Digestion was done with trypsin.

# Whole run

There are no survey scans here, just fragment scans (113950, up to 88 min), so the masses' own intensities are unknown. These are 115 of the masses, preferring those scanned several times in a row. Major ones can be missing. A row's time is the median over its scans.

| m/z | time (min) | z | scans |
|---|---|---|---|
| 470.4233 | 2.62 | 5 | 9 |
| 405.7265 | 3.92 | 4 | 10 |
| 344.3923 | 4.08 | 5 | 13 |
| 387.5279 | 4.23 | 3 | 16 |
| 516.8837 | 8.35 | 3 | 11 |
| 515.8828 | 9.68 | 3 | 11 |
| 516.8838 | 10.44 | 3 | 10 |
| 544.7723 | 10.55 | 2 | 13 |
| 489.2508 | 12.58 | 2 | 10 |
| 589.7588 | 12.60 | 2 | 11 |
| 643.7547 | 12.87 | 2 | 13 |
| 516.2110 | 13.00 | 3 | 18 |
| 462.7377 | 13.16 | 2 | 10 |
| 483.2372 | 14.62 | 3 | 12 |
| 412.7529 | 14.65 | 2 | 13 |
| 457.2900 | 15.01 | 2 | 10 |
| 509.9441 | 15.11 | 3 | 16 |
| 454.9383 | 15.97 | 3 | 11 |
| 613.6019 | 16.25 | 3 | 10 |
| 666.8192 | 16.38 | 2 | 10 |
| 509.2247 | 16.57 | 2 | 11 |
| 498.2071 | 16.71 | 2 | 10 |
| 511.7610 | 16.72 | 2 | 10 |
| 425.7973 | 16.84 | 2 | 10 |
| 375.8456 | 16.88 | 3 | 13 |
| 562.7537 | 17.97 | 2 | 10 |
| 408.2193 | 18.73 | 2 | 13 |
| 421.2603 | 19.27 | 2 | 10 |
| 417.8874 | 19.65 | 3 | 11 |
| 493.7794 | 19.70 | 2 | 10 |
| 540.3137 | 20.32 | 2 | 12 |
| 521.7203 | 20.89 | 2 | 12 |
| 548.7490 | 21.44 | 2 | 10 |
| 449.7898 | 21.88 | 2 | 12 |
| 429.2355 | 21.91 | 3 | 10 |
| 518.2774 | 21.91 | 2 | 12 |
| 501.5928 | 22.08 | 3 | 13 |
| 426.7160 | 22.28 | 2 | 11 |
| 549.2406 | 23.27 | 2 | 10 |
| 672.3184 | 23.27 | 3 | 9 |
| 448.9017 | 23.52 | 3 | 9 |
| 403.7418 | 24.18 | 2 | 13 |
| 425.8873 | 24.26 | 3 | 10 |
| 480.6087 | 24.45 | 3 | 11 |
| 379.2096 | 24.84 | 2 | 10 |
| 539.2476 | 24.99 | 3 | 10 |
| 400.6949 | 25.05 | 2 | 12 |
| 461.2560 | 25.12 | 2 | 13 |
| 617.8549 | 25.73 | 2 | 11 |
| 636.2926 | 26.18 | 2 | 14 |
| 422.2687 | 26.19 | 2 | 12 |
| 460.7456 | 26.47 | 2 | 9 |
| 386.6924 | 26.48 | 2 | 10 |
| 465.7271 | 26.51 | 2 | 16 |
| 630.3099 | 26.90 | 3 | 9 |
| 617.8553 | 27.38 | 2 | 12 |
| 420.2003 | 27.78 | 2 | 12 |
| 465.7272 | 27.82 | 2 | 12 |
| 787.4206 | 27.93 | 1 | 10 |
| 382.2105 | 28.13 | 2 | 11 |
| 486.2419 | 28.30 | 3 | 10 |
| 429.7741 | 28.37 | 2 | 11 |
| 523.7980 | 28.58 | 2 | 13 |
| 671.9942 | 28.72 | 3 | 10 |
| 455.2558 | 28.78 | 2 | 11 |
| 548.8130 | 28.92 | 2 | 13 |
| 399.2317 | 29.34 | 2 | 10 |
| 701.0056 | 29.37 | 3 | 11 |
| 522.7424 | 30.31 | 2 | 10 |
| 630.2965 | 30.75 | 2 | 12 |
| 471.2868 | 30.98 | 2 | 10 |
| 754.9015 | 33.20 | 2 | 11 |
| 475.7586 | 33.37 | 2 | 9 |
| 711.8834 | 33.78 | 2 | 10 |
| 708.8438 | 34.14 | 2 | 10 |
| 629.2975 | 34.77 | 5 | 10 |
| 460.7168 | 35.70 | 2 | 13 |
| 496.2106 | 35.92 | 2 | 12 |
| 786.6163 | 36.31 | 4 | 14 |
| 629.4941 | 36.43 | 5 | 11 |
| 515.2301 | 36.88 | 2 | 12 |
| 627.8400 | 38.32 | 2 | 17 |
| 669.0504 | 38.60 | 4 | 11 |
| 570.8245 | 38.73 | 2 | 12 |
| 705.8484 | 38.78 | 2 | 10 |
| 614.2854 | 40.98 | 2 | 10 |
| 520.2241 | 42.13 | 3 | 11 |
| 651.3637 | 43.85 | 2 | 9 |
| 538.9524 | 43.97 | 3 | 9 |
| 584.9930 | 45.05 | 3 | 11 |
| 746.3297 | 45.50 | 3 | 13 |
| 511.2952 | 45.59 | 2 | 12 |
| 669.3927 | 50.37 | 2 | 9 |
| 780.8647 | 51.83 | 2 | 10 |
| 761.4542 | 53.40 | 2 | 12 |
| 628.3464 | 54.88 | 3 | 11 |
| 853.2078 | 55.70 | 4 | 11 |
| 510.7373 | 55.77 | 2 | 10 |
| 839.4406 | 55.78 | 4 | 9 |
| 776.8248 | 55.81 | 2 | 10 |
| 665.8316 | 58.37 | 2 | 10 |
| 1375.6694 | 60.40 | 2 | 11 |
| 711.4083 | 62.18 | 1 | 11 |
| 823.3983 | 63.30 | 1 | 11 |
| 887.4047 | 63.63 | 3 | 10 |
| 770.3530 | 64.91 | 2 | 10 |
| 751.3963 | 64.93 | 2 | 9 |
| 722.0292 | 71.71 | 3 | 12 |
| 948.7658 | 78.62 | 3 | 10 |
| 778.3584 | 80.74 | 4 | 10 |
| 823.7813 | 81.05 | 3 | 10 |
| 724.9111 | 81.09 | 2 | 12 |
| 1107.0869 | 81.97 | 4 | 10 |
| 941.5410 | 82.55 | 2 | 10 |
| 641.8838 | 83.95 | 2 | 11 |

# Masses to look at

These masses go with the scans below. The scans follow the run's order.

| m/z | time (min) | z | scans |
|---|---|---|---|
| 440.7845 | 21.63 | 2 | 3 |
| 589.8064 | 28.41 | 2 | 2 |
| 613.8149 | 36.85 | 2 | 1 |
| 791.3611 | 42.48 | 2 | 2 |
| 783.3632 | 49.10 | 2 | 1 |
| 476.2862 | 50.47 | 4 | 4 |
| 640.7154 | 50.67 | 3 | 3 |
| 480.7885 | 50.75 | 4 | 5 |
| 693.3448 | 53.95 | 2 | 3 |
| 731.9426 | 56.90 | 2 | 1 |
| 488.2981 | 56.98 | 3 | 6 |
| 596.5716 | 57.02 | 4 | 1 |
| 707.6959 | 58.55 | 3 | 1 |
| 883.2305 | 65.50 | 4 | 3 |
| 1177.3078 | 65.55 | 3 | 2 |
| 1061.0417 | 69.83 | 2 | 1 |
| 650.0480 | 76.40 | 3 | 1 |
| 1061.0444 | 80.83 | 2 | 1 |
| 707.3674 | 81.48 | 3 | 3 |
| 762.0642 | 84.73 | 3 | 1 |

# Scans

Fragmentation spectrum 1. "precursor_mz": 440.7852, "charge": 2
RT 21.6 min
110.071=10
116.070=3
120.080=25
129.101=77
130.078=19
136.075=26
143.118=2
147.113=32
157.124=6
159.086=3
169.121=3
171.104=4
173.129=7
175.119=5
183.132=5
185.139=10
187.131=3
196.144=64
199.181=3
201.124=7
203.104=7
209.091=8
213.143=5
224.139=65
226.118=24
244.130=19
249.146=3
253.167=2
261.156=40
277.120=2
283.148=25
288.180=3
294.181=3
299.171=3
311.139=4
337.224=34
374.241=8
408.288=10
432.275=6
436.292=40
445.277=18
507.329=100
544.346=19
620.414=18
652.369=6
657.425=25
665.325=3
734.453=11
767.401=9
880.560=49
Fragment annotation: nothing assigned
Ranking: no reliable match

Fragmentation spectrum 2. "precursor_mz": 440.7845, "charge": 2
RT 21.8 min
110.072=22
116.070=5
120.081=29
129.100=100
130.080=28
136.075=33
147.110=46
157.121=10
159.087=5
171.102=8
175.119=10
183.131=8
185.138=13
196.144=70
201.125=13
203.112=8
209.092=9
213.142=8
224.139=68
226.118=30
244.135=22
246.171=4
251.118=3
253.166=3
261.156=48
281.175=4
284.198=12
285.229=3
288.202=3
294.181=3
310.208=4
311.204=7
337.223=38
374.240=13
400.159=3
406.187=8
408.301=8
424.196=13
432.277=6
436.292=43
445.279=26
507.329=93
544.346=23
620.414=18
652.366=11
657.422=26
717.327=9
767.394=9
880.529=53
Fragment annotation: nothing assigned
Ranking: no peptide assigned

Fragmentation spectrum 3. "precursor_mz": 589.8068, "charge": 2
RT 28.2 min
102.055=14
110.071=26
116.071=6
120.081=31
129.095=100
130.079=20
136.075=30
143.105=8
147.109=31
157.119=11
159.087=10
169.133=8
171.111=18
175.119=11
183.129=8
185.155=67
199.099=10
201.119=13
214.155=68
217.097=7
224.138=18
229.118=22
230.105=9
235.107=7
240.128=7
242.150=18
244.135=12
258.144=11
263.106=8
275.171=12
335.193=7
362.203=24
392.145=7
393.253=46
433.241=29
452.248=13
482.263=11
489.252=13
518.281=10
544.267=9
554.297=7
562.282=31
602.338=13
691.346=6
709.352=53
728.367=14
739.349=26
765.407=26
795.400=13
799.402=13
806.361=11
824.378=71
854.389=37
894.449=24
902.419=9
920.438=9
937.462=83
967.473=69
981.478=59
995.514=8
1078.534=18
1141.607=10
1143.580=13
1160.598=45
Fragment annotation: 937.462 -> y8, 824.378 -> y7, 214.155 -> a2, 709.352 -> y6, 120.081 -> imm F, 562.282 -> y5, 433.241 -> y4, 362.203 -> y3, 242.150 -> b2, 224.138 -> b2-18, 728.367 -> b6-18, 102.055 -> imm E, 799.402 -> b7-18, 452.248 -> b4-18, 275.171 -> y2, 806.361 -> y7-18, 258.144 -> y2-17, 920.438 -> y8-17, 544.267 -> y5-18, 392.145 -> int(DFE), 691.346 -> y6-18
Ranking: {"QILDFEASQK": 0.99}
Looks chimeric with: TPSEYIQWR (2+, m/z 590.29): 175.119 -> y1, 602.338 -> y4, 765.407 -> y5, 894.449 -> y6, 981.478 -> y7, 1078.534 -> y8

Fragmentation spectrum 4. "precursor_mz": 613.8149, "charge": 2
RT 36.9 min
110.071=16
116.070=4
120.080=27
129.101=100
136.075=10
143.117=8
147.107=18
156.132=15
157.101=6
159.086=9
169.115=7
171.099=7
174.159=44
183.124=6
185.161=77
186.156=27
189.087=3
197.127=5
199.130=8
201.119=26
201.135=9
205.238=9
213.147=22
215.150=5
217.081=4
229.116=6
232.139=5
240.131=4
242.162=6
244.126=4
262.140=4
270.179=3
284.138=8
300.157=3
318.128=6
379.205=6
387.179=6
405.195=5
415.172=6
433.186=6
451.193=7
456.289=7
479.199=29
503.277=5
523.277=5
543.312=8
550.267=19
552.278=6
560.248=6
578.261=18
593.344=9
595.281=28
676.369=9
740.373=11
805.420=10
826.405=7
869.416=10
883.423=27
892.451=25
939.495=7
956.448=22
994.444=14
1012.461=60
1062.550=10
Fragment annotation: 129.101 -> a2, 120.080 -> imm F, 892.451 -> y8-64, 956.448 -> y8, 740.373 -> y6, 805.420 -> y7-64, 869.416 -> y7, 1062.550 -> y10-64, 593.344 -> y5, 379.205 -> y3, 232.139 -> y2, 270.179 -> b3
Ranking: {"VGLSEM(+15.99)ITFGR isolated at M+1": 0.75}

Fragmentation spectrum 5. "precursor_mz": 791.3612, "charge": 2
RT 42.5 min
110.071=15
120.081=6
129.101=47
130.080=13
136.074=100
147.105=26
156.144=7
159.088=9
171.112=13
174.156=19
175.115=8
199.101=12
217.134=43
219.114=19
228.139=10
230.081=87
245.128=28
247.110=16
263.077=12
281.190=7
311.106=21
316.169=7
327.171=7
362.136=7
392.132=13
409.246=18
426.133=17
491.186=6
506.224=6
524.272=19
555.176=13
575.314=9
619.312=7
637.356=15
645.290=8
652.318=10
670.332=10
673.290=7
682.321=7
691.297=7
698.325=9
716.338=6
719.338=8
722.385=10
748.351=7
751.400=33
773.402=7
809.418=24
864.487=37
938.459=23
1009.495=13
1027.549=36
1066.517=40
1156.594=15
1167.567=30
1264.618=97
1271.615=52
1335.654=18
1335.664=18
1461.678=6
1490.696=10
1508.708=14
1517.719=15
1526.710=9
Fragment annotation: 136.074 -> imm Y, 1271.615 -> y10, 129.101 -> y1-18, 864.487 -> y7, 1027.549 -> y8, 751.400 -> y6, 311.106 -> b2, 524.272 -> y4, 409.246 -> y3, 426.133 -> b3, 247.110 -> b2-64, 637.356 -> y5, 1156.594 -> y9, 555.176 -> b4, 362.136 -> b3-64, 506.224 -> int(NLDY)
Ranking: {"YM(+15.99)DEYLNLDYVK": 0.99}

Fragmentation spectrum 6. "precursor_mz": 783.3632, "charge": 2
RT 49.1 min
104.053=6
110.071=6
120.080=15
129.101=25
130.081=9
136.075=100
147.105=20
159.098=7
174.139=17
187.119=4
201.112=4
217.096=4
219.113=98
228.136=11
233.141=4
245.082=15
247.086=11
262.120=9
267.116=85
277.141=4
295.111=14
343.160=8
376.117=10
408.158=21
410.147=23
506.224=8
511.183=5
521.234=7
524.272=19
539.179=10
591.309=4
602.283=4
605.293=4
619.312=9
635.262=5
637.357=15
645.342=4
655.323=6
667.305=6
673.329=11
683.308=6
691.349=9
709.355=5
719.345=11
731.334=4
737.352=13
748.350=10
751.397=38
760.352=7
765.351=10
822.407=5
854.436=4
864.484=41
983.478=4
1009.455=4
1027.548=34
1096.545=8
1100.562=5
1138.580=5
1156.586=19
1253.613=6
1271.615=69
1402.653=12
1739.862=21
Compared with scan 5, the neutral mass is about 16.00 Da lighter. The peaks in common include scan 5's y4, y5, y6, y7, y8, y9 and y10. Moved by the same mass: that scan's b2 to 295.111, b4 to 539.179.
Fragment annotation: 136.075 -> imm Y, 267.116 -> a2, 1271.615 -> y10, 864.484 -> y7, 751.397 -> y6, 1027.548 -> y8, 129.101 -> y1-18, 524.272 -> y4, 1156.586 -> y9, 637.357 -> y5, 295.111 -> b2, 1402.653 -> y11, 228.136 -> int(LN), 539.179 -> b4, 376.117 -> int(MDE), 343.160 -> int(NLD), 506.224 -> int(NLDY), 104.053 -> imm M, 1253.613 -> y10-18, 511.183 -> a4, 1138.580 -> y9-18
Ranking: {"YMDEYLNLDYVK": 0.99}

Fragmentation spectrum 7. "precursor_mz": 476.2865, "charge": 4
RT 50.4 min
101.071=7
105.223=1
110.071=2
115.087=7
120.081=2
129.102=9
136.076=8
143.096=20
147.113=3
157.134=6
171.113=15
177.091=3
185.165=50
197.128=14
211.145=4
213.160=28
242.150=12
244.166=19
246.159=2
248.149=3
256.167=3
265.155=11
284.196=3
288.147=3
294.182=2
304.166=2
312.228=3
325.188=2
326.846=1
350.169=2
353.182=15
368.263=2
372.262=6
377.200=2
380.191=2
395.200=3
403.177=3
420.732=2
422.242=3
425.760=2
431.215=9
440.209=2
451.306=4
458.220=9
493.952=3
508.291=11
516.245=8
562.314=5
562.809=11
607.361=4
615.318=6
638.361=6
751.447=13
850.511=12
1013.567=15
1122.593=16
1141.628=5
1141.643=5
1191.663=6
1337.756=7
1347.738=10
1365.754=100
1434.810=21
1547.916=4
Fragment annotation: 185.165 -> a2, 213.160 -> b2, 1434.810 -> y12, 244.166 -> y2, 1013.567 -> y8, 751.447 -> y6, 242.150 -> int(VAA), 850.511 -> y7, 562.809 -> y9-17^2, 508.291 -> int(LEHK), 129.102 -> y1-18, 136.076 -> imm Y, 1337.756 -> y11, 101.071 -> imm Q, 638.361 -> y5, 372.262 -> y3, 562.314 -> y9-18^2, 1141.643 -> y9, 147.113 -> y1, 284.196 -> b3, 256.167 -> int(AAL), 395.200 -> int(EHK), 422.242 -> int(PT(-18.01)IQ), 294.182 -> int(LPT(-18.01)), 110.071 -> imm H, 425.760 -> y7^2, 380.191 -> int(LEH), 325.188 -> int(T(-18.01)IQ)
Ranking: {"IVAALPT(-18.01)IQYVLEHKPK": 0.85}

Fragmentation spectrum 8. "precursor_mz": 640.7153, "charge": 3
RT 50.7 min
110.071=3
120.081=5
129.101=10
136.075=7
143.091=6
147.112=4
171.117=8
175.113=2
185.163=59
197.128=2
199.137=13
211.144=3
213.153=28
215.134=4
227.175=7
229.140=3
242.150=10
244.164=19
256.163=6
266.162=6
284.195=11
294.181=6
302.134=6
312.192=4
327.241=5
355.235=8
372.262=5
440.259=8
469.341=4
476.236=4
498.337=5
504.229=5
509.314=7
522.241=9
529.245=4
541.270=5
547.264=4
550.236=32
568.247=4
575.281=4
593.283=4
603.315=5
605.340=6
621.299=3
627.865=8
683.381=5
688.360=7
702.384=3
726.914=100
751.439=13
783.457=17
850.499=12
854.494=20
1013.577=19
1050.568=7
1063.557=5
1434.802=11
Compared with scan 7, the neutral mass is about 18.01 Da heavier. The peaks in common include that scan's b3, y1, y2, y3, y6, y7 and y8.
Fragment annotation: 726.914 -> y12^2, 185.163 -> a2, 854.494 -> y15^2, 1013.577 -> y8, 244.164 -> y2, 783.457 -> y13^2, 751.439 -> y6, 850.499 -> y7, 284.195 -> b3, 1434.802 -> y12-18, 242.150 -> int(IQ), 129.101 -> y1-18, 355.235 -> b4, 627.865 -> y10^2, 136.075 -> imm Y, 509.314 -> y4, 266.162 -> int(HK), 294.181 -> int(LPT-18), 372.262 -> y3, 327.241 -> a4, 603.315 -> int(PTIQY), 312.192 -> int(LPT), 147.112 -> y1, 702.384 -> int(PTIQYV), 211.144 -> int(LP), 110.071 -> imm H
Ranking: {"IVAALPTIQYVLEHKPK": 0.99}

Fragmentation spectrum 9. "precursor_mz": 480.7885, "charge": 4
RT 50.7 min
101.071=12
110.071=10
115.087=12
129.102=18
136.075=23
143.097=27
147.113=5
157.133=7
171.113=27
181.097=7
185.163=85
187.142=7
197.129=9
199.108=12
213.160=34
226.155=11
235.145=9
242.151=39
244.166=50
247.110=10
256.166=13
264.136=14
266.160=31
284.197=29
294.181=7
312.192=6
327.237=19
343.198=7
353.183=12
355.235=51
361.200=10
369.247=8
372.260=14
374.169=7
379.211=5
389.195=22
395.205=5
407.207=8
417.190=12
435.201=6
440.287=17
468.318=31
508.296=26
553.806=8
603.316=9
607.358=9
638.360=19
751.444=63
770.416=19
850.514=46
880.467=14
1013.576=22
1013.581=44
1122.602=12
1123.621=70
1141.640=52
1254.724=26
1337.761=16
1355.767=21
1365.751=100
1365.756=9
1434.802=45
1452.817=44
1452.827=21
The same neutral mass as scan 8, at another charge and at about the same time. Shared peaks include scan 8's b3, b4, y1, y2, y3, y6, y7 and y8.
Fragment annotation: 185.163 -> a2, 1123.621 -> y9-18, 751.444 -> y6, 1141.640 -> y9, 355.235 -> b4, 244.166 -> y2, 850.514 -> y7, 1434.802 -> y12-18, 1452.817 -> y12, 242.151 -> int(IQ), 213.160 -> b2, 266.160 -> int(HK), 468.318 -> b5, 284.197 -> b3, 171.113 -> int(VA), 1254.724 -> y10, 136.075 -> imm Y, 1013.576 -> y8, 1355.767 -> y11, 638.360 -> y5, 327.237 -> a4, 129.102 -> y1-18, 1337.761 -> y11-18, 372.260 -> y3, 256.166 -> int(AAL), 101.071 -> imm Q, 199.108 -> int(PT), 226.155 -> y2-18, 110.071 -> imm H, 603.316 -> int(PTIQY), 343.198 -> int(TIQ), 294.181 -> int(LPT-18), 181.097 -> int(PT-18), 312.192 -> int(LPT), 395.205 -> int(EHK), 147.113 -> y1
Ranking: {"IVAALPTIQYVLEHKPK": 0.99}

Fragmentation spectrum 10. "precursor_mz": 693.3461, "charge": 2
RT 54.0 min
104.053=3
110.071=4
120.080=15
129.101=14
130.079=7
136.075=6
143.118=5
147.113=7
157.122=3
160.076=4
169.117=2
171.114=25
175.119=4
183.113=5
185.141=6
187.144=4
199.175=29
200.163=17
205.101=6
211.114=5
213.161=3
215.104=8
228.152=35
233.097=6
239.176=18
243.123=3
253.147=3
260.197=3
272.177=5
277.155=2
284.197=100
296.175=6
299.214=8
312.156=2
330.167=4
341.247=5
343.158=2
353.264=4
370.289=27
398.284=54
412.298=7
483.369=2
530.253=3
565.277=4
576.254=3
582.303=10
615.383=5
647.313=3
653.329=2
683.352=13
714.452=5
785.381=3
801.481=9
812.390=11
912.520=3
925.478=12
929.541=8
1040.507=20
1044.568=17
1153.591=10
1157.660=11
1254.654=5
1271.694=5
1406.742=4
Fragment annotation: 1040.507 -> y8, 120.080 -> imm F, 683.352 -> y5, 925.478 -> y7, 812.390 -> y6, 1153.591 -> y9, 582.303 -> y4, 233.097 -> b2, 205.101 -> a2, 136.075 -> imm Y, 1254.654 -> y10, 565.277 -> y4-17, 175.119 -> y1, 104.053 -> imm M
Ranking: {"MTLDLETPYFR": 0.99}

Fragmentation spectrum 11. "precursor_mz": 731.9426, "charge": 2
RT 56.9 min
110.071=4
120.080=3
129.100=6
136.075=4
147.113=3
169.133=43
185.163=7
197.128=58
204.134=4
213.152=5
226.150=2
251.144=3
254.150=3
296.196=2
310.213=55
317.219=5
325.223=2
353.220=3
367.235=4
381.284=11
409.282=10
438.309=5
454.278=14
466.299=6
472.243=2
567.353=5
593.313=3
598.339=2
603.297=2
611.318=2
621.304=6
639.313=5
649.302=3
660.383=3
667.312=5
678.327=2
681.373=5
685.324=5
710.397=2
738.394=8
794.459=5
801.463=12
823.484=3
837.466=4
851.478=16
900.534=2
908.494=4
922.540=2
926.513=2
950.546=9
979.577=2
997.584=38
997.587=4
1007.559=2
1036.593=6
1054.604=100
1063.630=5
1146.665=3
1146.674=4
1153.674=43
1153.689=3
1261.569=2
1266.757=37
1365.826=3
Fragment annotation: 1054.604 -> y10, 197.128 -> b2, 310.213 -> b3, 1153.674 -> y11, 169.133 -> a2, 997.584 -> y9, 1266.757 -> y12, 454.278 -> y4, 801.463 -> y7, 381.284 -> a4, 409.282 -> b4, 1036.593 -> y10-18, 466.299 -> b5, 438.309 -> a5, 317.219 -> y3, 681.373 -> int(PVSFLH), 367.235 -> int(LVGP), 204.134 -> y2, 110.071 -> imm H, 254.150 -> int(VGP), 1146.665 -> b11, 353.220 -> int(VGPV), 1365.826 -> y13, 120.080 -> imm F, 147.113 -> y1, 900.534 -> y8, 979.577 -> y9-18
Ranking: {"PVLVGPVSFLHLGK": 0.99}

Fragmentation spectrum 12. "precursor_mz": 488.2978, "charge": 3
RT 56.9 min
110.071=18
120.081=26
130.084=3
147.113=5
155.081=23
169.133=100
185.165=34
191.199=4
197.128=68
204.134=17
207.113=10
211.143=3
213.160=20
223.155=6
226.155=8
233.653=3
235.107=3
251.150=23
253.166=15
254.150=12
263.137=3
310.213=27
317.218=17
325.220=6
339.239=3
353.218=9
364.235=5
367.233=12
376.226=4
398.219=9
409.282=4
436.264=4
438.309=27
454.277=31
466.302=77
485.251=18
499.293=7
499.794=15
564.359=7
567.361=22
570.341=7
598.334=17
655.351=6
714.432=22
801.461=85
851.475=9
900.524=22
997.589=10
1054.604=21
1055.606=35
The same neutral mass as scan 11, in a different charge state and at about the same time. Shared peaks include that scan's y1, y2, y3, y4, y7, y8, y9 and y10.
Fragment annotation: 169.133 -> a2, 801.461 -> y7, 466.302 -> b5, 197.128 -> b2, 185.165 -> int(VL-28), 454.277 -> y4, 310.213 -> b3, 438.309 -> a5, 120.081 -> imm F, 251.150 -> int(LH), 155.081 -> int(GP), 714.432 -> y6, 900.524 -> y8, 567.361 -> y5, 1054.604 -> y10, 213.160 -> int(VL), 485.251 -> int(SFLH), 110.071 -> imm H, 317.218 -> y3, 204.134 -> y2, 254.150 -> int(VGP), 367.233 -> int(LVGP), 997.589 -> y9, 207.113 -> int(SF-28), 398.219 -> int(FLH), 353.218 -> int(VGPV), 499.293 -> y9^2, 223.155 -> int(LH-28), 364.235 -> int(LHL), 147.113 -> y1, 436.264 -> y4-18, 409.282 -> b4, 130.084 -> y1-17, 235.107 -> int(SF)
Ranking: {"PVLVGPVSFLHLGK": 0.99}

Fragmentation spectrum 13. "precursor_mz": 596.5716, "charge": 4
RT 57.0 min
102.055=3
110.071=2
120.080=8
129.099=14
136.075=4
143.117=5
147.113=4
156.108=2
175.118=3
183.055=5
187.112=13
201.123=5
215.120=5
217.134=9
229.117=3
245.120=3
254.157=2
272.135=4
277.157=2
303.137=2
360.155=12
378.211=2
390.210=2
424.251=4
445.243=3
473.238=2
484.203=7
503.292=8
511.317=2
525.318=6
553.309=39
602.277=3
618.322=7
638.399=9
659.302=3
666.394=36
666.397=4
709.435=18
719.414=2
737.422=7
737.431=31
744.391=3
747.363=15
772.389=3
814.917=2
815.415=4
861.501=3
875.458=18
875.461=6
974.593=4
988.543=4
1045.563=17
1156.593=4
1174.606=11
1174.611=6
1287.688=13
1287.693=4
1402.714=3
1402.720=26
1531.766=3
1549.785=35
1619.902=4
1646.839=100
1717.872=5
Fragment annotation: 1646.839 -> y14, 553.309 -> b5, 666.394 -> b6, 1549.785 -> y13, 737.431 -> b7, 1402.720 -> y12, 875.458 -> y7, 709.435 -> a7, 1045.563 -> y9, 747.363 -> y6, 1287.688 -> y11, 360.155 -> int(PFD), 1174.606 -> y10, 638.399 -> a6, 503.292 -> y4, 120.080 -> imm F, 618.322 -> y5, 525.318 -> a5, 201.123 -> int(DL-28), 1717.872 -> y15, 815.415 -> y14-17^2, 1156.593 -> y10-18, 272.135 -> y2-17, 988.543 -> y8, 175.118 -> y1, 102.055 -> imm E, 659.302 -> int(PFDLEG), 1531.766 -> y13-18, 229.117 -> int(DL), 390.210 -> y3, 719.414 -> b7-18, 473.238 -> int(PFDL), 277.157 -> b5^2, 814.917 -> y14-18^2
Ranking: {"RPGLELAPFDLEGIKEDLTNR": 0.99}

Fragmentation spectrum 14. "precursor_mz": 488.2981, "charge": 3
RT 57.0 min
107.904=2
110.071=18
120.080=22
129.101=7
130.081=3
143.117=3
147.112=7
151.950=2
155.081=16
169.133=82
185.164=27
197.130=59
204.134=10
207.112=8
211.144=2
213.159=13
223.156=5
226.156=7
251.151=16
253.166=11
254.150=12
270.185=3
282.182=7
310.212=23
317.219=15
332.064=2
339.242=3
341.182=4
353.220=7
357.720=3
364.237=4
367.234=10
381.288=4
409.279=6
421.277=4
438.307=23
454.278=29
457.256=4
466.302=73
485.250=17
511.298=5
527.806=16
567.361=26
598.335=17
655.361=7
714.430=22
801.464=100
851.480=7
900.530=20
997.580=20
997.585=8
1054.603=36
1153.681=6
Same precursor as scan 12 and at about the same time. Shared peaks include that scan's y3, y4, y5, y6, y7, y8, y9 and y10.
Fragment annotation: 801.464 -> y7, 169.133 -> a2, 466.302 -> b5, 197.130 -> b2, 1054.603 -> y10, 454.278 -> y4, 185.164 -> int(VL-28), 567.361 -> y5, 438.307 -> a5, 310.212 -> b3, 714.430 -> y6, 120.080 -> imm F, 900.530 -> y8, 110.071 -> imm H, 485.250 -> int(SFLH), 251.151 -> int(LH), 527.806 -> y10^2, 155.081 -> int(GP), 317.219 -> y3, 213.159 -> int(VL), 254.150 -> int(VGP), 204.134 -> y2, 367.234 -> int(LVGP), 997.585 -> y9, 353.220 -> int(VGPV), 129.101 -> y1-18, 147.112 -> y1, 409.279 -> b4, 1153.681 -> y11, 223.156 -> int(LH-28), 364.237 -> int(LHL), 341.182 -> int(GPVS), 381.288 -> a4, 357.720 -> y6^2
Ranking: {"PVLVGPVSFLHLGK": 0.99}

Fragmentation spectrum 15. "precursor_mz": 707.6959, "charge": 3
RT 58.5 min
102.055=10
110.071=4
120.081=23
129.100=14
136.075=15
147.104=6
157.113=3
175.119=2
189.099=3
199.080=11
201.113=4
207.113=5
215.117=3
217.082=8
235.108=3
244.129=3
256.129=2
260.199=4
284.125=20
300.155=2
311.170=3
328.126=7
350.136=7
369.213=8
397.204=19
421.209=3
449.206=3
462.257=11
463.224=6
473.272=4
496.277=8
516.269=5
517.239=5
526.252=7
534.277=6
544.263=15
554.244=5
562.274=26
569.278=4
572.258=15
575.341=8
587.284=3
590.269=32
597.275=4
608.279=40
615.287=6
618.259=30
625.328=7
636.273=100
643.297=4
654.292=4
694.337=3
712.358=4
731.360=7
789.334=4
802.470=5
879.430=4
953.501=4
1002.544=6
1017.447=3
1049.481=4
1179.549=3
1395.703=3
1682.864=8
Fragment annotation: 136.075 -> imm Y, 462.257 -> y4, 102.055 -> imm E, 575.341 -> y5, 350.136 -> b3, 1002.544 -> y9, 802.470 -> y7, 207.113 -> a2, 260.199 -> y2, 235.108 -> b2, 449.206 -> b4, 421.209 -> a4
Ranking: {"YADVLAGVNDTAENLIN(+0.98)SIK": 0.85}

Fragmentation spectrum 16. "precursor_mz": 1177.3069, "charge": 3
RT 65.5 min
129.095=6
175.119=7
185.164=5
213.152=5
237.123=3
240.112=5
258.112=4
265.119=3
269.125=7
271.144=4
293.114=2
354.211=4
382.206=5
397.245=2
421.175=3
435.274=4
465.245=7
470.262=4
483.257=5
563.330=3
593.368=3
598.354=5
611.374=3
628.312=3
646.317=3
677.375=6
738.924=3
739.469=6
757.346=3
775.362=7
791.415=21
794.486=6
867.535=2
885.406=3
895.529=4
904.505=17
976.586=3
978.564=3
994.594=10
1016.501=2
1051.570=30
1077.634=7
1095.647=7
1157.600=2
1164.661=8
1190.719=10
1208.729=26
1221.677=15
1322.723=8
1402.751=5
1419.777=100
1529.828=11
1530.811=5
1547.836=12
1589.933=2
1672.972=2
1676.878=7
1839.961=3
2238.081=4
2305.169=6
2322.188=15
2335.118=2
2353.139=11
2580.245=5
Fragment annotation: 1419.777 -> y12, 1051.570 -> y8, 1208.729 -> b11, 791.415 -> y6, 904.505 -> y7, 1221.677 -> y10, 2322.188 -> y20, 1547.836 -> y13, 1529.828 -> y13-18, 994.594 -> b9, 1190.719 -> b11-18, 1322.723 -> y11, 1164.661 -> y9, 1095.647 -> b10, 1077.634 -> b10-18, 269.125 -> int(PNG), 175.119 -> y1, 1676.878 -> y14, 677.375 -> y5, 794.486 -> b7, 2305.169 -> y20-17, 598.354 -> b5, 1402.751 -> y12-17, 185.164 -> a2, 483.257 -> int(EQKP), 1530.811 -> y27^2, 354.211 -> int(QKP), 470.262 -> b4, 895.529 -> b8, 435.274 -> y3, 976.586 -> b9-18, 265.119 -> int(TY), 237.123 -> int(TY-28), 611.374 -> int(PVTVTL), 563.330 -> y4, 738.924 -> b14^2, 1839.961 -> y15, 646.317 -> int(PNGLTY), 421.175 -> int(YEQ), 1672.972 -> b16-18, 867.535 -> a8, 1589.933 -> b15, 293.114 -> int(YE), 397.245 -> int(PVTV)
Ranking: {"IVEQKPVTVTLPNGLTYEQPTGLFINNQFIR": 0.99}

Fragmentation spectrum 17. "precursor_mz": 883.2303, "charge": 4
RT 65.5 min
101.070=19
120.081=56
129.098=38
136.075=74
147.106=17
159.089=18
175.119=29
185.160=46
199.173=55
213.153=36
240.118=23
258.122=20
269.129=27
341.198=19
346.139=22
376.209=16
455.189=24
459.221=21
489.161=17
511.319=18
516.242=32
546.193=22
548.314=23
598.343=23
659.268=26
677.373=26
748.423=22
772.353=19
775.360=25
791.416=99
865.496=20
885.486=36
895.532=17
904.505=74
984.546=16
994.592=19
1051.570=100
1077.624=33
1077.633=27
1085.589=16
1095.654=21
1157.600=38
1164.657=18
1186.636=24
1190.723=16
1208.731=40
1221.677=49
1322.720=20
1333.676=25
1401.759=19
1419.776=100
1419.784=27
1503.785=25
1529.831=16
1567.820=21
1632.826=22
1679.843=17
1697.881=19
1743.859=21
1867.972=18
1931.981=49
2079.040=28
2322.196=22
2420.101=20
The same neutral mass as scan 16, at another charge and at about the same time. The peaks in common include that scan's y6, y7, y8, y9, y10, y11, y12 and y20.
Fragment annotation: 1051.570 -> y8, 1419.776 -> y12, 791.416 -> y6, 136.075 -> imm Y, 904.505 -> y7, 120.081 -> imm F, 1221.677 -> y10, 1208.731 -> b11, 175.119 -> y1, 1077.633 -> b10-18, 677.373 -> y5, 2322.196 -> y20, 1095.654 -> b10, 1322.720 -> y11, 1401.759 -> y12-18, 101.070 -> imm Q, 994.592 -> b9, 1164.657 -> y9, 895.532 -> b8, 1190.723 -> b11-18, 1529.831 -> y13-18
Ranking: {"IVEQKPVTVTLPNGLTYEQPTGLFINNQFIR": 0.90}

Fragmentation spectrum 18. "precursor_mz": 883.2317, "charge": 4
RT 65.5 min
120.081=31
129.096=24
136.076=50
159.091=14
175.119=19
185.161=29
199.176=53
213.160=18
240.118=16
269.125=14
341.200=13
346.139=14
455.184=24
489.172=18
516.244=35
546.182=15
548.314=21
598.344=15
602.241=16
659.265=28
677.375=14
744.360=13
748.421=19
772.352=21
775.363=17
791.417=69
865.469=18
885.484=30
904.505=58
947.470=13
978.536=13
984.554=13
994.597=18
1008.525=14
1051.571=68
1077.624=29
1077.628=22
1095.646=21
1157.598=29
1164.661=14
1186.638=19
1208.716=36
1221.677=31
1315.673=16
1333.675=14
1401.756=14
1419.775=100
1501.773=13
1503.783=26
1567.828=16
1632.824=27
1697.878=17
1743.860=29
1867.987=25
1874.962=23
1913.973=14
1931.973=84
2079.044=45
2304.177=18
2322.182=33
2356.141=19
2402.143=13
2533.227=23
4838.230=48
The same neutral mass as scan 16, at another charge and at about the same time. Shared peaks include that scan's y5, y6, y7, y8, y9, y10, y12 and y20.
Fragment annotation: 1419.775 -> y12, 791.417 -> y6, 1051.571 -> y8, 904.505 -> y7, 136.076 -> imm Y, 1208.716 -> b11, 2322.182 -> y20, 1221.677 -> y10, 120.081 -> imm F, 185.161 -> a2, 1077.628 -> b10-18, 1095.646 -> b10, 175.119 -> y1, 213.160 -> b2, 2304.177 -> y20-18, 994.597 -> b9, 1164.661 -> y9, 677.375 -> y5, 269.125 -> int(PNG), 1401.756 -> y12-18
Ranking: {"IVEQKPVTVTLPNGLTYEQPTGLFINNQFIR": 0.90}

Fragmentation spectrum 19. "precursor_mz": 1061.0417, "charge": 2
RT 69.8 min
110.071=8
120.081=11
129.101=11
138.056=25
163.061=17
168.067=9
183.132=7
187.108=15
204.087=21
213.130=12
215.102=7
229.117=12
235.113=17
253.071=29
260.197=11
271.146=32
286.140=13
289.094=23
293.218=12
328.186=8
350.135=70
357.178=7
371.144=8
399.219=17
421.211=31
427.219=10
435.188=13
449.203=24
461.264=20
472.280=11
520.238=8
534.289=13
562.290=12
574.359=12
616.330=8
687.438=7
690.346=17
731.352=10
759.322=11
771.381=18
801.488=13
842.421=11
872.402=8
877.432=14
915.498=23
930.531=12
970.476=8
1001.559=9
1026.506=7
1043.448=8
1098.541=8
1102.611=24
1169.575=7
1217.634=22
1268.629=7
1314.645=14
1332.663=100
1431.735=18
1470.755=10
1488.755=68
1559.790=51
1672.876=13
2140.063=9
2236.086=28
The same neutral mass as scan 15, at another charge, but 11 min later. A modification may sit on another residue here, which would move the fragments between the two sites. The peaks in common include that scan's b3, b4 and y2.
Fragment annotation: 1332.663 -> y12, 350.135 -> b3, 1488.755 -> y14, 1559.790 -> y15, 421.211 -> a4, 449.203 -> b4, 1102.611 -> y10, 1217.634 -> y11, 1431.735 -> y13, 690.346 -> b7, 187.108 -> int(DV-28), 1314.645 -> y12-18, 801.488 -> y7, 1672.876 -> y16, 534.289 -> a5, 286.140 -> int(ADV), 930.531 -> y8, 562.290 -> b5, 574.359 -> y5, 129.101 -> y1-18, 260.197 -> y2, 1470.755 -> y14-18, 1001.559 -> y9, 328.186 -> int(DVL), 357.178 -> int(ENL), 687.438 -> y6, 215.102 -> int(DV)
Ranking: {"YADVLAGVN(+0.98)DTAENLINSIK": 0.99}

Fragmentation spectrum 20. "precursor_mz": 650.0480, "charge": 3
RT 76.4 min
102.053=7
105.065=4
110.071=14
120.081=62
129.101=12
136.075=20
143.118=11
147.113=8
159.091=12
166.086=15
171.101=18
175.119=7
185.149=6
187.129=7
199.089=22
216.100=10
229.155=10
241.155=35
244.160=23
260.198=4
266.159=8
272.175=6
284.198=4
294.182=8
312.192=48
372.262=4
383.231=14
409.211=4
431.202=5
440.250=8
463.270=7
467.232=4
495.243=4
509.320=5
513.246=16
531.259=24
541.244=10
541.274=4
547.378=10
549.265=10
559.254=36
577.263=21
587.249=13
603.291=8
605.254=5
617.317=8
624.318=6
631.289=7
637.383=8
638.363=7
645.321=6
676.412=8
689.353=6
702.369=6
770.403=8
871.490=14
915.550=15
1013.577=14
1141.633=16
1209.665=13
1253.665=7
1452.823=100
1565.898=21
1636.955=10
Compared with scan 9, the neutral mass is about 28.00 Da heavier. The peaks in common include that scan's y1, y3, y5, y8, y9 and y12. Moved by the same mass: that scan's b2 to 241.155, b3 to 312.192, b4 to 383.231.
Fragment annotation: 1452.823 -> y12, 312.192 -> b3, 241.155 -> b2, 1565.898 -> y13, 136.075 -> imm Y, 1141.633 -> y9, 383.231 -> b4, 1013.577 -> y8, 110.071 -> imm H, 129.101 -> y1-18, 1636.955 -> y14, 440.250 -> int(PTIQ), 676.412 -> b7-18, 294.182 -> b3-18, 147.113 -> y1, 638.363 -> y5, 509.320 -> y4, 284.198 -> a3, 372.262 -> y3
Ranking: {"(+27.99)-IVAALPTIQYVLEHKPK": 0.85}

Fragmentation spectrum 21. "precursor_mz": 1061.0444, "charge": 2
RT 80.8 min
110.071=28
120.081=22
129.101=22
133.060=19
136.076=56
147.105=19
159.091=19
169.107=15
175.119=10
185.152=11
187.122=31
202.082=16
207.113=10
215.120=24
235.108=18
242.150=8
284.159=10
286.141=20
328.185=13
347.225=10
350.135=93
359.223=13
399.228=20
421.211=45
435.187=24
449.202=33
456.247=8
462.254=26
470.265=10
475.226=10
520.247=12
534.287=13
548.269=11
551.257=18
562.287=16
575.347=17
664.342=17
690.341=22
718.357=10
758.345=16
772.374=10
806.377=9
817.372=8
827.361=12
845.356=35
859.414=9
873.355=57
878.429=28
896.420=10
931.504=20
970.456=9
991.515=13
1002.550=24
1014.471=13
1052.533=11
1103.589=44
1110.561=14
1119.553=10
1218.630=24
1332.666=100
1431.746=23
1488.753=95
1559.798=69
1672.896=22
The same precursor as scan 19, but 11 min later. A modification may sit on another residue here, which would move the fragments between the two sites. The peaks in common include that scan's b4, b5, b7, y12, y13, y14, y15 and y16.
Fragment annotation: 1332.666 -> y12, 1488.753 -> y14, 350.135 -> b3, 1559.798 -> y15, 136.076 -> imm Y, 421.211 -> a4, 1103.589 -> y10, 449.202 -> b4, 462.254 -> y4, 1218.630 -> y11, 1002.550 -> y9, 1431.746 -> y13, 1672.896 -> y16, 129.101 -> y1-18, 690.341 -> b7, 931.504 -> y8, 286.141 -> int(ADV), 235.108 -> b2, 575.347 -> y5, 562.287 -> b5, 328.185 -> int(DVL), 1052.533 -> precursor-17^2, 1119.553 -> b11, 207.113 -> a2, 347.225 -> y3, 470.265 -> int(ENLI), 242.150 -> int(LAG), 456.247 -> int(NLIN(+0.98))
Ranking: {"YADVLAGVNDTAENLIN(+0.98)SIK": 0.98}

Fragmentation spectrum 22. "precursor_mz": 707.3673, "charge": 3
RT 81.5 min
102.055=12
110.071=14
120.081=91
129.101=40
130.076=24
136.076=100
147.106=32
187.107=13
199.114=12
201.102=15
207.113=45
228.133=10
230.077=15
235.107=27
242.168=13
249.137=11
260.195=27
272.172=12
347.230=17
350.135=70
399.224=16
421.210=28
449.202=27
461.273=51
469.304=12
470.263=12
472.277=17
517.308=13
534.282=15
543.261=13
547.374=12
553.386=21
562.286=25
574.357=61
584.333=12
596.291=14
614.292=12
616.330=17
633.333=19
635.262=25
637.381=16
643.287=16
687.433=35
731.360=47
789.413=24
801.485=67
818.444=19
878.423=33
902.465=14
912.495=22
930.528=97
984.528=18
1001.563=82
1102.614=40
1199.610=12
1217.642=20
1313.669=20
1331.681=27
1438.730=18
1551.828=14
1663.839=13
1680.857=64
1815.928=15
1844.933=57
Compared with scan 15, the neutral mass is about 0.99 Da lighter. The peaks in common include that scan's b2, b3, b4 and y2. Moved by the same mass: scan 15's y4 to 461.273, y5 to 574.357, y7 to 801.485, y9 to 1001.563.
Fragment annotation: 136.076 -> imm Y, 930.528 -> y8, 1001.563 -> y9, 350.135 -> b3, 801.485 -> y7, 574.357 -> y5, 461.273 -> y4, 207.113 -> a2, 1102.614 -> y10, 129.101 -> y1-18, 687.433 -> y6, 421.210 -> a4, 449.202 -> b4, 260.195 -> y2, 235.107 -> b2, 1331.681 -> y12, 562.286 -> b5, 789.413 -> b8, 1217.642 -> y11, 1313.669 -> y12-18, 633.333 -> b6, 984.528 -> y9-17, 347.230 -> y3, 399.224 -> int(ADVL), 230.077 -> int(ND), 470.263 -> int(ENLI), 102.055 -> imm E, 228.133 -> int(NL)
Ranking: {"YADVLAGVNDTAENLINSIK": 0.99}

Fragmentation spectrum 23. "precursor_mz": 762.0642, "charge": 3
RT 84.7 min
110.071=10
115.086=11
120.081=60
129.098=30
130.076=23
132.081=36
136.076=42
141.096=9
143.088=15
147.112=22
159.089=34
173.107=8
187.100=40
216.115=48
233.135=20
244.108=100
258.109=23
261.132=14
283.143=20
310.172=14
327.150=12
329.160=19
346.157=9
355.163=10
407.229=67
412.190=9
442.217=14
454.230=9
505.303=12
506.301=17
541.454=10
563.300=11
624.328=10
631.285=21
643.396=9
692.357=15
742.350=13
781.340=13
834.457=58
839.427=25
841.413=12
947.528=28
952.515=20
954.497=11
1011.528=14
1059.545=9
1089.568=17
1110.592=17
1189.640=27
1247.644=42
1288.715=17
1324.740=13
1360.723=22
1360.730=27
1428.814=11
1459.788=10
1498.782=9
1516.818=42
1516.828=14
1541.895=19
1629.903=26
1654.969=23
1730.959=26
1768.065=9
Fragment annotation: 244.108 -> b2, 407.229 -> y3, 120.081 -> imm F, 216.115 -> a2, 1247.644 -> y11, 136.076 -> imm Y, 1516.818 -> y14, 159.089 -> imm W, 1730.959 -> y16, 1629.903 -> y15, 839.427 -> y7, 1360.723 -> y12, 147.112 -> y1, 952.515 -> y8, 1089.568 -> y9, 506.301 -> y4, 692.357 -> y6, 310.172 -> y2, 624.328 -> y11^2, 110.071 -> imm H, 1459.788 -> y13, 412.190 -> int(FYT), 1498.782 -> y14-18
Ranking: {"GWFYTLGVLGTHLFGEVPYK": 0.99}

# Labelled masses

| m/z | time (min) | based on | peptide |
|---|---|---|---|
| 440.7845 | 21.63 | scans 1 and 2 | not assigned |
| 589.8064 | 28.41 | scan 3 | QILDFEASQK |
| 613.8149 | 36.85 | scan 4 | VGLSEM(+15.99)ITFGR isolated at M+1 (uncertain) |
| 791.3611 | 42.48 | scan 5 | YM(+15.99)DEYLNLDYVK |
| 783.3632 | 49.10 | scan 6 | YMDEYLNLDYVK |
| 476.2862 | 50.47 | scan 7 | IVAALPT(-18.01)IQYVLEHKPK |
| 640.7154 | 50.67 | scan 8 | IVAALPTIQYVLEHKPK |
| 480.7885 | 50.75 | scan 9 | IVAALPTIQYVLEHKPK |
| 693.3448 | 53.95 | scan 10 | MTLDLETPYFR |
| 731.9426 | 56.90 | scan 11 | PVLVGPVSFLHLGK |
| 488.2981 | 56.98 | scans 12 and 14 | PVLVGPVSFLHLGK |
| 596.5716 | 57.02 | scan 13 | RPGLELAPFDLEGIKEDLTNR |
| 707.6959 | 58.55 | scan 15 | YADVLAGVNDTAENLIN(+0.98)SIK |
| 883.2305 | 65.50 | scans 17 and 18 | IVEQKPVTVTLPNGLTYEQPTGLFINNQFIR |
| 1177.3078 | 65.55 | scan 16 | IVEQKPVTVTLPNGLTYEQPTGLFINNQFIR |
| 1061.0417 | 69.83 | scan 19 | YADVLAGVN(+0.98)DTAENLINSIK |
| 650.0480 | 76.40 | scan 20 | (+27.99)-IVAALPTIQYVLEHKPK |
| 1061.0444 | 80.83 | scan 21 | YADVLAGVNDTAENLIN(+0.98)SIK |
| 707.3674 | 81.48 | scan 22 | YADVLAGVNDTAENLINSIK |
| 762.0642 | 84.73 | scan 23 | GWFYTLGVLGTHLFGEVPYK |